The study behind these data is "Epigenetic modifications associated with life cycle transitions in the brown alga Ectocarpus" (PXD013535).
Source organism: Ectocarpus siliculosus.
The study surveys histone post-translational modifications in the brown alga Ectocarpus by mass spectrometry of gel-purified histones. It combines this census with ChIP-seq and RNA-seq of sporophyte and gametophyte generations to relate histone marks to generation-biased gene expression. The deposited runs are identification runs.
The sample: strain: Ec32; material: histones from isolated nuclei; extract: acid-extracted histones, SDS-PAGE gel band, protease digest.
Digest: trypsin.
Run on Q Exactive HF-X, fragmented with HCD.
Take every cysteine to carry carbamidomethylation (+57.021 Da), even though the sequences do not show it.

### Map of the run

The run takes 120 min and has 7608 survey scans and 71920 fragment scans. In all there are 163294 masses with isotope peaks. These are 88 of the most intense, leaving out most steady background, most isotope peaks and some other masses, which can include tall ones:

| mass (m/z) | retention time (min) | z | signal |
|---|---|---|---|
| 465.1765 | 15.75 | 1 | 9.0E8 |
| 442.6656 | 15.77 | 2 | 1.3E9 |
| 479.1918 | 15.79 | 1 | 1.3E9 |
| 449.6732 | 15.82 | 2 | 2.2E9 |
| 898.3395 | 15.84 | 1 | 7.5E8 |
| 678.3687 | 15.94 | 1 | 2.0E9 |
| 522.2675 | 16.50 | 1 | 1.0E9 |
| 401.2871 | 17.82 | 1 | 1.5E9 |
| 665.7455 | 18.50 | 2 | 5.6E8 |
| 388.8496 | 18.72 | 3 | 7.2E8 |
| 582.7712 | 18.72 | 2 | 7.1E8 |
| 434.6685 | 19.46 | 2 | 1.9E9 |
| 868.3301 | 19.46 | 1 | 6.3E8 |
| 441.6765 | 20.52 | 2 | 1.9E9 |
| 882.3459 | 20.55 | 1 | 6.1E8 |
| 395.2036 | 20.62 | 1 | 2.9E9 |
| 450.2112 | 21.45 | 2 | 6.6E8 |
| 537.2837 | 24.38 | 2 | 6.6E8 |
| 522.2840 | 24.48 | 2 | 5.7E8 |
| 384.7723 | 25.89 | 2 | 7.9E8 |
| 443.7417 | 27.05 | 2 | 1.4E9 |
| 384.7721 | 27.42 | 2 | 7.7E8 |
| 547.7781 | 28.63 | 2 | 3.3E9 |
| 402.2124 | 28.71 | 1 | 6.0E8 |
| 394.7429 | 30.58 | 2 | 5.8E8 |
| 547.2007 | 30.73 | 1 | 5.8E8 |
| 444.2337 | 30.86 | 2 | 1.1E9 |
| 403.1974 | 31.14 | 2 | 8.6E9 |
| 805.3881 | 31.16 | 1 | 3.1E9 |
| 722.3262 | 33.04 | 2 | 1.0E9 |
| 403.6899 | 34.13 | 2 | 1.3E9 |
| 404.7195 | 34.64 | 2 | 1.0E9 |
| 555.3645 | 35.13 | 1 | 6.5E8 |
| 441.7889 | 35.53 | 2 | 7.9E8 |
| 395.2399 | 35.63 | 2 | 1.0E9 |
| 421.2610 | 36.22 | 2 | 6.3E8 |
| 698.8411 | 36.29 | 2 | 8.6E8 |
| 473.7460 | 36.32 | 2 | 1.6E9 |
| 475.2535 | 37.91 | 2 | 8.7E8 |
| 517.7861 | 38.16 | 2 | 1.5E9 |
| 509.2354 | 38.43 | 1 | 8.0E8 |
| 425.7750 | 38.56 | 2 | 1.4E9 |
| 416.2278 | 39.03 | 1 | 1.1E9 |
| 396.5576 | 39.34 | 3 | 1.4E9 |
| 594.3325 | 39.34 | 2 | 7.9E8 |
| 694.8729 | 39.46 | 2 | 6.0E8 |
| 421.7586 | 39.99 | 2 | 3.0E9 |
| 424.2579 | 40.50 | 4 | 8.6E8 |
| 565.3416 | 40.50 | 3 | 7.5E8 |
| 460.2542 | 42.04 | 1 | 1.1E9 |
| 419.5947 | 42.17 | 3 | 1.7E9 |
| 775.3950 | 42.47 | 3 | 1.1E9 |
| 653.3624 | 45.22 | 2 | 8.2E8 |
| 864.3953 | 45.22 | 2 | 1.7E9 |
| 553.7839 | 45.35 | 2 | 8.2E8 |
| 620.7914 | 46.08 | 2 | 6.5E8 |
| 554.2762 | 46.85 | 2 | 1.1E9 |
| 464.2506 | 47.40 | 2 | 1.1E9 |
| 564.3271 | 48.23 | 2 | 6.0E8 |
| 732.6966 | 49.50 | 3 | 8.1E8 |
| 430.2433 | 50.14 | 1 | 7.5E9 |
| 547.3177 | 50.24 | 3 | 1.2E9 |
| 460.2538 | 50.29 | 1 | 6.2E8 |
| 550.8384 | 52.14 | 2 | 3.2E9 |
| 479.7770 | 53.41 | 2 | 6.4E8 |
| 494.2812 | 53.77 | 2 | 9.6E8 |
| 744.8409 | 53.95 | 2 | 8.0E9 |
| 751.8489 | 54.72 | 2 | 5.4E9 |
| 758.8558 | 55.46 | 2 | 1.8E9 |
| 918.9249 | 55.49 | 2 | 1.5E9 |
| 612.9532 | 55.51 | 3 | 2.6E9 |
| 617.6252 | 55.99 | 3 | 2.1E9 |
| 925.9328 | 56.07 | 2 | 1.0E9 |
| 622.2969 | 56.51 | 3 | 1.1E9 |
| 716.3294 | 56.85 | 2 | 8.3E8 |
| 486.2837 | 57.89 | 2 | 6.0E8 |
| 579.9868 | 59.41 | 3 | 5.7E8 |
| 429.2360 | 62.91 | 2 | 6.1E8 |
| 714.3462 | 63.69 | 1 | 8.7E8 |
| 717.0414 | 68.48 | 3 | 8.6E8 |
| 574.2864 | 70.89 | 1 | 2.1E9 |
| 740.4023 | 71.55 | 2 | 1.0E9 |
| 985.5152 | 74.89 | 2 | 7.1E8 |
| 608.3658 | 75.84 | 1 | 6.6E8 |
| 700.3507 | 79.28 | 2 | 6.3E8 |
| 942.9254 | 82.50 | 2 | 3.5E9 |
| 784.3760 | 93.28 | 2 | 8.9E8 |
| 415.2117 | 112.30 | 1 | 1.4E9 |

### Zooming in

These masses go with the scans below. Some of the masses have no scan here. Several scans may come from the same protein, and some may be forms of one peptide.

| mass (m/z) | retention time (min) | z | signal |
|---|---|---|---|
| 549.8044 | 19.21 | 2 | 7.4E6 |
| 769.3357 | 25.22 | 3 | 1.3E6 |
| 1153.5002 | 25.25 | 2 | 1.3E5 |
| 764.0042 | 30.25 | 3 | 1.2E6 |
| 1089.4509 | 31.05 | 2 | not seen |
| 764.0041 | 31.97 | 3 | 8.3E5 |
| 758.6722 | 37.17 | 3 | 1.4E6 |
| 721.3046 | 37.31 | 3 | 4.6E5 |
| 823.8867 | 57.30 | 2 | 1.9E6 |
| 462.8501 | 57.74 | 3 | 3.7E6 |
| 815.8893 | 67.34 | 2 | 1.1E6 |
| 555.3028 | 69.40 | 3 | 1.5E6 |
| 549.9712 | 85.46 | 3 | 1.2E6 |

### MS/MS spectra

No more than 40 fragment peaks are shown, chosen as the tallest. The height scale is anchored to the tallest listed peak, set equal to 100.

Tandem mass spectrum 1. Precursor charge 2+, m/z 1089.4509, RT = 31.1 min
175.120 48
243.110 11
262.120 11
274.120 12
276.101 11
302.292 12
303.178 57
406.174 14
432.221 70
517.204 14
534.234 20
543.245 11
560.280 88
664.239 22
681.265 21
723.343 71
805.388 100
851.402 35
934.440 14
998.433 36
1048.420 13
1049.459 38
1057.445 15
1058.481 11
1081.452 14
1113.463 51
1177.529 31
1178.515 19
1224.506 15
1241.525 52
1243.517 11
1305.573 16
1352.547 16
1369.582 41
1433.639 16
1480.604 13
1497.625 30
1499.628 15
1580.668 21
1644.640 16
Fragment assignments: y4+ 560.280; y5+ 723.343; y3+ 432.221; y2+ 303.178; y9+ 1241.525; y8+ 1113.463; y1+ 175.120; y10+ 1369.582; y8-CH4SO+ 1049.459; y7+ 998.433; y6+ 851.402; y9-CH4SO+ 1177.529; b6-NH3+ 664.239; b6+ 681.265; y12-CH4SO+ 1580.668; b5+ 534.234; y10-NH3+ 1352.547; y11-CH4SO+ 1433.639; y9-NH3+ 1224.506; b5-NH3+ 517.204; y7-CH4SO+ 934.440; b4+ 406.174; b9-NH3+ 1048.420; y11-NH3+ 1480.604; b3-H2O+ 274.120; internal QM(+15.99) 276.101; internal NQ 243.110; internal FN 262.120
Proposed peptide: GSFNQM(+15.99)QQQDM(+15.99)QYQEQR
Chance of being right: 99%
From: Uncharacterized protein (Esi_0245_0008, D7FT52)

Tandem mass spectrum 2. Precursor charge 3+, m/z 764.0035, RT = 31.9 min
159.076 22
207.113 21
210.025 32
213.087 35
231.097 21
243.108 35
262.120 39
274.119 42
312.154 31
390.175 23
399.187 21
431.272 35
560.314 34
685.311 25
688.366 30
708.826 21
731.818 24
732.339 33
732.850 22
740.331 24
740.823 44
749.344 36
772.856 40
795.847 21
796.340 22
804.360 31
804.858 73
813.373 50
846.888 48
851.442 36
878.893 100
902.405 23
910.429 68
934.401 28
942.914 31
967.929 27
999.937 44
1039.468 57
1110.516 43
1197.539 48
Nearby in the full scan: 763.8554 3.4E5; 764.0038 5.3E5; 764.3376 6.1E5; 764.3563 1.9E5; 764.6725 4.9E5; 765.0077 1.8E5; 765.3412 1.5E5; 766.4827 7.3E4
Fragment assignments: y13++ 878.893; y12-NH3++ 804.858; y12++ 813.373; y13-CH4SO++ 846.888; y15++ 999.937; y11-NH3++ 740.823; b3-H2O+ 274.119; internal FN 262.120; y6+ 851.442; y11++ 749.344; y3+ 431.272; internal NQ 243.108; y4+ 560.314; y14++ 942.914; y12-H2O++ 804.360; y5+ 688.366; y14-NH3++ 934.401; y10++ 685.311; y11-H2O++ 740.331; internal FNQ 390.175
Proposed peptide: GSFNQMQQQDM(+15.99)QYQEQRK
Chance of being right: 99%
From: Uncharacterized protein (Esi_0245_0008, D7FT52)

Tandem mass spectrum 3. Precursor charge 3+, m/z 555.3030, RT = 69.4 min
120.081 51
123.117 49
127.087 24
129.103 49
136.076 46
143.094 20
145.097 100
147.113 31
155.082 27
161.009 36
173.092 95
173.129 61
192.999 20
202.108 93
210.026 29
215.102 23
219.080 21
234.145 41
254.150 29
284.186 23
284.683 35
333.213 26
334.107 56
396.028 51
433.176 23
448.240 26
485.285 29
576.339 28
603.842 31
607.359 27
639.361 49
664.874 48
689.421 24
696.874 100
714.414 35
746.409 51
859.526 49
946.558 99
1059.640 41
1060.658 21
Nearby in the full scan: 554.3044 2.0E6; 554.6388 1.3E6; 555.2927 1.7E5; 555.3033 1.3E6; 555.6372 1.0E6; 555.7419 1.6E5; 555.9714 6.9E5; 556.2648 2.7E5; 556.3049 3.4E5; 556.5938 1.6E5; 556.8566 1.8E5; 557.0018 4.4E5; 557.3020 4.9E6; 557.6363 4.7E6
Fragment assignments: y13++ 696.874; a2+ 145.097; y9+ 946.558; b2+ 173.092; internal DAM(+15.99) 334.107; y14++ 746.409; y12++ 639.361; y8+ 859.526; y1-H2O+ 129.103; y13-CH4SO++ 664.874; y2+ 234.145; y10+ 1059.640; y14-CH4SO++ 714.414; y1+ 147.113; y11++ 603.842; b3-H2O+ 254.150; y5+ 576.339; b2-H2O+ 155.082; y12-CH4SO++ 607.359; y4+ 448.240; y3+ 333.213; y6+ 689.421; internal VD 215.102; internal VDAM(+15.99) 433.176; internal AM(+15.99) 219.080
Proposed peptide: ATVDAM(+15.99)ISGLLKDVSK
Chance of being right: 99%
From: Uncharacterized protein (Esi_0245_0008, D7FT52)

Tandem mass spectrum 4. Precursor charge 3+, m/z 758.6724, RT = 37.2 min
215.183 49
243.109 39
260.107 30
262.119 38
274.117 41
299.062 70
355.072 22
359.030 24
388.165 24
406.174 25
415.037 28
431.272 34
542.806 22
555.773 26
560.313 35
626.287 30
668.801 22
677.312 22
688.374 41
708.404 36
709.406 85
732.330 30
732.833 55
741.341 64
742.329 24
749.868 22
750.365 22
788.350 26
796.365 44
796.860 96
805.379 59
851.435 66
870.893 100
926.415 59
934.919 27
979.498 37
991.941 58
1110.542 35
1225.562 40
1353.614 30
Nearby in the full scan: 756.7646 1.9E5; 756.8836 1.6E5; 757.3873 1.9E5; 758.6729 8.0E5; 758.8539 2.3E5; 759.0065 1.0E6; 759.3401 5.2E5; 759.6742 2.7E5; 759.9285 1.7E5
Compared with scan 2, this peptide measures about 15.99 Da lighter. The peaks in common include that scan's y3+, y4+, y5+ and y6+. Moved by the same mass, divided by the ion's charge: scan 2's y10++ to 677.312, y11++ to 741.341, y12++ to 805.379, y13++ to 870.893, y14++ to 934.919.
Fragment assignments: y13++ 870.893; y12-NH3++ 796.860; y6+ 851.435; y11++ 741.341; y12++ 805.379; y14-NH3++ 926.415; y15++ 991.941; y11-NH3++ 732.833; y12-H2O++ 796.365; b3-H2O+ 274.117; y5+ 688.374; y9+ 1225.562; internal NQ 243.109; internal FN 262.119; y7+ 979.498; y4+ 560.313; y8+ 1110.542; y3+ 431.272; internal QM 260.107; y10+ 1353.614; y11-H2O++ 732.330; y14++ 934.919; y8++ 555.773; b4+ 406.174; b4-H2O+ 388.165; y10++ 677.312; y10-NH3++ 668.801
Proposed peptide: GSFNQMQQQDMQYQEQRK
Chance of being right: 99%
From: Uncharacterized protein (Esi_0245_0008, D7FT52)

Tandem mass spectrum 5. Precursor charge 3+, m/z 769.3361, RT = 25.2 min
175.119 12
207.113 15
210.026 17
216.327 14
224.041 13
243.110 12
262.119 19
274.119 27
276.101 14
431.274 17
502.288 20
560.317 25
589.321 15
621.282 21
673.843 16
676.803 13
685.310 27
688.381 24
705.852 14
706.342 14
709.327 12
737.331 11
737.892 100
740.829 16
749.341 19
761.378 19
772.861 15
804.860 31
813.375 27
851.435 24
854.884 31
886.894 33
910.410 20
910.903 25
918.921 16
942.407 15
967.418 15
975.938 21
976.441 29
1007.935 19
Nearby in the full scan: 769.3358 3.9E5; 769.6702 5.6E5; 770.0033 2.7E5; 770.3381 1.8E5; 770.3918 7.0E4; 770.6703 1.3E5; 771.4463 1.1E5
Against scan 2, the neutral mass is about 16.00 Da heavier. The peaks in common include scan 2's y3+, y4+, y5+, y6+, y10++, y11++ and y12++. Shifted by that mass, divided by the ion's charge: scan 2's y13++ to 886.894, y15++ to 1007.935.
Fragment assignments: y13++ 886.894; y12-NH3++ 804.860; y15-CH4SO++ 13C 976.441; y10++ 685.310; b3-H2O+ 274.119; y12++ 813.375; y4+ 560.317; y6+ 851.435; y5+ 688.381; y15-CH4SO++ 975.938; y9++ 621.282; y11++ 749.341; y15++ 1007.935; y3+ 431.274; y11-NH3++ 740.829; y14-NH3++ 942.407; y10-NH3++ 676.803
Proposed peptide: GSFNQM(+15.99)QQQDM(+15.99)QYQEQRK
Chance of being right: 99%
From: Uncharacterized protein (Esi_0245_0008, D7FT52)

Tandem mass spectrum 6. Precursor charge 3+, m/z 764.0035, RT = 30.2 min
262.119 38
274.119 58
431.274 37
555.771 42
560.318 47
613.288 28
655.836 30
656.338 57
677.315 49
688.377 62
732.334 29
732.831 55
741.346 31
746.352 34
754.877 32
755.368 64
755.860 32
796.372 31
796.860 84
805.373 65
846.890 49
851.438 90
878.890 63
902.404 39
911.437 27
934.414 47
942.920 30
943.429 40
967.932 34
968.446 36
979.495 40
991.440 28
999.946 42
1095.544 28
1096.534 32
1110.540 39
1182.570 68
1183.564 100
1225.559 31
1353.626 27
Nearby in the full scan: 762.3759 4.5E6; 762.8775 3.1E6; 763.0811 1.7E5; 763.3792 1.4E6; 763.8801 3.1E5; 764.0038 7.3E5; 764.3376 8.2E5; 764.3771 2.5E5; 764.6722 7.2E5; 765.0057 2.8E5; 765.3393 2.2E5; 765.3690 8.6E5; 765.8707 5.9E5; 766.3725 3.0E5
Same precursor as scan 2, but 2 min earlier. A modification may sit on another residue here, which would move the fragments between the two sites. The peaks in common include scan 2's y3+, y4+, y5+, y6+, y13++, y14++ and y15++.
Fragment assignments: y6+ 851.438; y12-NH3++ 796.860; y12++ 805.373; y13++ 878.890; y5+ 688.377; b3-H2O+ 274.119; y11-NH3++ 732.831; y13-CH4SO++ 846.890; y10++ 677.315; y14-NH3++ 934.414; y4+ 560.318; y15++ 999.946; y8++ 555.771; y7+ 979.495; y14++ 13C 943.429; y8+ 1110.540; internal FN 262.119; y3+ 431.274; y9+ 1225.559; y12-H2O++ 796.372; y11++ 741.346; y14++ 942.920; y11-H2O++ 732.334; y9++ 613.288; y15-NH3++ 991.440; y10+ 1353.626
Proposed peptide: GSFNQM(+15.99)QQQDMQYQEQRK
Chance of being right: 99%
From: Uncharacterized protein (Esi_0245_0008, D7FT52)

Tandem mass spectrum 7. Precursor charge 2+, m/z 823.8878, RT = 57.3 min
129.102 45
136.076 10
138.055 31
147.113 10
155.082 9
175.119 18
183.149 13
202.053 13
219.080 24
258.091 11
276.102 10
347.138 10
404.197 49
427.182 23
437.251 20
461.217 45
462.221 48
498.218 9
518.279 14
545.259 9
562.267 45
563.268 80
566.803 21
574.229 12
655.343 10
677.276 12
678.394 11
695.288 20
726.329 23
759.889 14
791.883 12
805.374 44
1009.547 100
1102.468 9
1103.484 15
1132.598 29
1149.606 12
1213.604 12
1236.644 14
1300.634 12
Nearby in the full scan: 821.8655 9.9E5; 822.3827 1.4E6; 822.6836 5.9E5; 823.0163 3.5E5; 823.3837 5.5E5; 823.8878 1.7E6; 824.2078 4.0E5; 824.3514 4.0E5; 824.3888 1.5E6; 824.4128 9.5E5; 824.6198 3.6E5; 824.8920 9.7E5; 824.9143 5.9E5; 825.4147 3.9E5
Fragment assignments: y8+ 1009.547; b2+ 219.080; y3+ 437.251; y1+ 175.119; y11-CH4SO+ 1236.644; y10+ 1213.604; y11+ 1300.634; parent-CH4SO++ 791.883; b6-CH4SO+ 574.229; y10-CH4SO+ 1149.606; y5+ 678.394; b3+ 347.138; imm. Y 136.076; b2-CH4SO+ 155.082
Proposed peptide: AM(+15.99)QSGM(+15.99)PSFQIYVR
Chance of being right: 99%
From: Uncharacterized protein (Esi_0245_0008, D7FT52)

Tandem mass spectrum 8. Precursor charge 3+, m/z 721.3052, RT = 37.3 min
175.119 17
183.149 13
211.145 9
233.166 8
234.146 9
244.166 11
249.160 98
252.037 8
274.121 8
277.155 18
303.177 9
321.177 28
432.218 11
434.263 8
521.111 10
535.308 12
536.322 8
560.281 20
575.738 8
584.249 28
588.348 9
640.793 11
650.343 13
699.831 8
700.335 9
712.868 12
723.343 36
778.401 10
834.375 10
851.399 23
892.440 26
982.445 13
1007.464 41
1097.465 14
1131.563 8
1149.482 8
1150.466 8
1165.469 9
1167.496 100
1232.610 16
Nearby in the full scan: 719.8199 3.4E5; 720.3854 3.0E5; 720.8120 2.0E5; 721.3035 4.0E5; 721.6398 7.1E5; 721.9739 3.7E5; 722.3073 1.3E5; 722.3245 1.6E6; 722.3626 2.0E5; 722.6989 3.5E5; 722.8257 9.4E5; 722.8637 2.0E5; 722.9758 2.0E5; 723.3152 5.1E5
Relative to scan 1, this peptide measures about 15.99 Da lighter. Shared peaks include that scan's y1+, y2+, y3+, y4+, y5+ and y6+. Moved by the same mass: scan 1's y7+ to 982.445, y8+ to 1097.465.
Fragment assignments: y5+ 723.343; y6+ 851.399; y4+ 560.281; y1+ 175.119; y8+ 1097.465; y7+ 982.445; y3+ 432.218; y6-NH3+ 834.375; y2+ 303.177; b3-H2O+ 274.121
Proposed peptide: GSFNQM(+15.99)QQQDMQYQEQR
Chance of being right: 99%
From: Uncharacterized protein (Esi_0245_0008, D7FT52)

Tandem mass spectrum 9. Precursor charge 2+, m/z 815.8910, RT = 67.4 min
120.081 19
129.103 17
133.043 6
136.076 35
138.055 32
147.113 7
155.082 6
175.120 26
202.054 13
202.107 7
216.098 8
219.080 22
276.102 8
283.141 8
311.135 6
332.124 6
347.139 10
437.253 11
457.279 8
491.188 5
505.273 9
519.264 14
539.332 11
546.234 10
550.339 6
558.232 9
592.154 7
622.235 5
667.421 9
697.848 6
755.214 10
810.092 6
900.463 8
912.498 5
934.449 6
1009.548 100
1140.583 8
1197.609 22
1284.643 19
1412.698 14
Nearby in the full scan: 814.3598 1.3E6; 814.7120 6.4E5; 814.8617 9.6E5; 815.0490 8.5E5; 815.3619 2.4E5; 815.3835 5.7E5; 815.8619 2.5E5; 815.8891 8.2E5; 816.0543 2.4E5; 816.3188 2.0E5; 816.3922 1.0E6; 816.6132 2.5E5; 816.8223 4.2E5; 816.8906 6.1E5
Relative to scan 7, this peptide measures about 15.99 Da lighter. Shared peaks include scan 7's b2+, b3+, y1+, y3+ and y8+. Moved by the same mass: scan 7's y10+ to 1197.609, y11+ to 1284.643.
Fragment assignments: y8+ 1009.548; imm. Y 136.076; y1+ 175.120; b2+ 219.080; y10+ 1197.609; y11+ 1284.643; imm. F 120.081; y12+ 1412.698; y3+ 437.253; b3+ 347.139; y8++ 505.273; b6-CH4SO+ 558.232; internal QS 216.098; b3-CH4SO+ 283.141; y9+ 1140.583; internal M(+15.99)Q 276.102; b2-CH4SO+ 155.082; y12-H2O++ 697.848; y4+ 550.339; b5+ 491.188; b6+ 622.235; y7+ 912.498
Proposed peptide: AM(+15.99)QSGMPSFQIYVR
Chance of being right: 99%
From: Uncharacterized protein (Esi_0245_0008, D7FT52)

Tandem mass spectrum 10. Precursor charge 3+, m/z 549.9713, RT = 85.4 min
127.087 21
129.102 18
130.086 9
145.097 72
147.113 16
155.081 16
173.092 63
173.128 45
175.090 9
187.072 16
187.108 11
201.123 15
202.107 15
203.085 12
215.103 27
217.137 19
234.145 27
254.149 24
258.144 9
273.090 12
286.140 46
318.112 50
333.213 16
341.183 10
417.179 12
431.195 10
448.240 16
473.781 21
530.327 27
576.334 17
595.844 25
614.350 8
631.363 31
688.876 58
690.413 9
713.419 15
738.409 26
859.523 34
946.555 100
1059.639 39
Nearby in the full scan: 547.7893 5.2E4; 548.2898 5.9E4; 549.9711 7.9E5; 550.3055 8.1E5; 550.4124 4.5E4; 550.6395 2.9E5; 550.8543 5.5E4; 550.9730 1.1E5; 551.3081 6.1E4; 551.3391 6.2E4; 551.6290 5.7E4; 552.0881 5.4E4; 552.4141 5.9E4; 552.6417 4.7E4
Relative to scan 3, the neutral mass is about 16.00 Da lighter. Shared peaks include scan 3's y1+, y2+, y3+, y4+, y5+, y8+, y9+ and y10+. Moved by the same mass, divided by the ion's charge: that scan's y11++ to 595.844, y12++ to 631.363, y13++ to 688.876, y14++ to 738.409.
Fragment assignments: y9+ 946.555; a2+ 145.097; b2+ 173.092; y13++ 688.876; internal DAM 318.112; internal VDA 286.140; internal TV-CO 173.128; y10+ 1059.639; y8+ 859.523; y12++ 631.363; y10++ 530.327; internal VD 215.103; y2+ 234.145; y14++ 738.409; y11++ 595.844; b3-H2O+ 254.149; y9++ 473.781; y1-H2O+ 129.102; y5+ 576.334; y1+ 147.113; y4+ 448.240; b2-H2O+ 155.081; internal DA 187.072; y3+ 333.213; internal TV 201.123; internal VDAM 417.179; internal AM 203.085; internal VS 187.108; internal DAMI 431.195; internal ISG 258.144; y1-NH3+ 130.086; internal AM-CO 175.090
Proposed peptide: ATVDAMISGLLKDVSK
Chance of being right: 99%
From: Uncharacterized protein (Esi_0245_0008, D7FT52)

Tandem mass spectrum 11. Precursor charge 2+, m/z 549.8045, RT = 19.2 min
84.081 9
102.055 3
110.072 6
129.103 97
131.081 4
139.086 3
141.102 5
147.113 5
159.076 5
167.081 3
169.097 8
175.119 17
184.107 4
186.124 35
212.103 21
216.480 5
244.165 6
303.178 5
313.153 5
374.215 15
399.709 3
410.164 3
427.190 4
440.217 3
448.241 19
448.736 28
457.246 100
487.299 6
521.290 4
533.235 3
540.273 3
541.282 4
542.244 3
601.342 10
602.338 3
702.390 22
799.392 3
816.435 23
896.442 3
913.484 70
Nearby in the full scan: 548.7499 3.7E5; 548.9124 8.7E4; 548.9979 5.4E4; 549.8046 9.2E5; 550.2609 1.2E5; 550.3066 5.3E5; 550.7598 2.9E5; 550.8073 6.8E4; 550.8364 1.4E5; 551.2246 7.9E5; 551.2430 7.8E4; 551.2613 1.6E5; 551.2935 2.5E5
Fragment assignments: y8++ 457.246; y8+ 913.484; b2+ 186.124; y8-NH3++ 448.736; y7+ 816.435; y6+ 702.390; internal PN 212.103; y8-H2O++ 448.241; y1+ 175.119; y3+ 374.215; y5+ 601.342; imm. K-NH3 84.081; b2-NH3+ 169.097; y4+ 487.299; y2+ 303.178; internal PNT 313.153; internal PN-CO 184.107; y9++ 521.290
Proposed peptide: GKPNTNIAQR
Chance of being right: 99%
From: Uncharacterized protein (Esi_0245_0008, D7FT52)

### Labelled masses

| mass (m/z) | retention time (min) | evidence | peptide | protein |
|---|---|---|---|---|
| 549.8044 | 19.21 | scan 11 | GKPNTNIAQR | Uncharacterized protein (D7FT52) |
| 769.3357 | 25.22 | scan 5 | GSFNQM(+15.99)QQQDM(+15.99)QYQEQRK | Uncharacterized protein (D7FT52) |
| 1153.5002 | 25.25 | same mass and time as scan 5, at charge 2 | GSFNQM(+15.99)QQQDM(+15.99)QYQEQRK | Uncharacterized protein (D7FT52) |
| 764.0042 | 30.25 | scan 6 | GSFNQM(+15.99)QQQDMQYQEQRK | Uncharacterized protein (D7FT52) |
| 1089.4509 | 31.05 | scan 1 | GSFNQM(+15.99)QQQDM(+15.99)QYQEQR | Uncharacterized protein (D7FT52) |
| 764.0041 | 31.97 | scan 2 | GSFNQMQQQDM(+15.99)QYQEQRK | Uncharacterized protein (D7FT52) |
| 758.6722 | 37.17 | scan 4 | GSFNQMQQQDMQYQEQRK | Uncharacterized protein (D7FT52) |
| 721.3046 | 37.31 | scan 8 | GSFNQM(+15.99)QQQDMQYQEQR | Uncharacterized protein (D7FT52) |
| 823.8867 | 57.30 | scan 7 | AM(+15.99)QSGM(+15.99)PSFQIYVR | Uncharacterized protein (D7FT52) |
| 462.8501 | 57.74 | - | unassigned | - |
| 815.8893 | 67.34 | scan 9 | AM(+15.99)QSGMPSFQIYVR | Uncharacterized protein (D7FT52) |
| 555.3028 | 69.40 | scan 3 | ATVDAM(+15.99)ISGLLKDVSK | Uncharacterized protein (D7FT52) |
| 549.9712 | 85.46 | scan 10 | ATVDAMISGLLKDVSK | Uncharacterized protein (D7FT52) |

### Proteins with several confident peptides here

- Scans 1, 2, 3, 4, 5, 6, 7, 8, 9, 10 and 11: 5 peptides of Uncharacterized protein (Esi_0245_0008, D7FT52). These scans cover residues 64-105 and 126-141 of its 216 residues.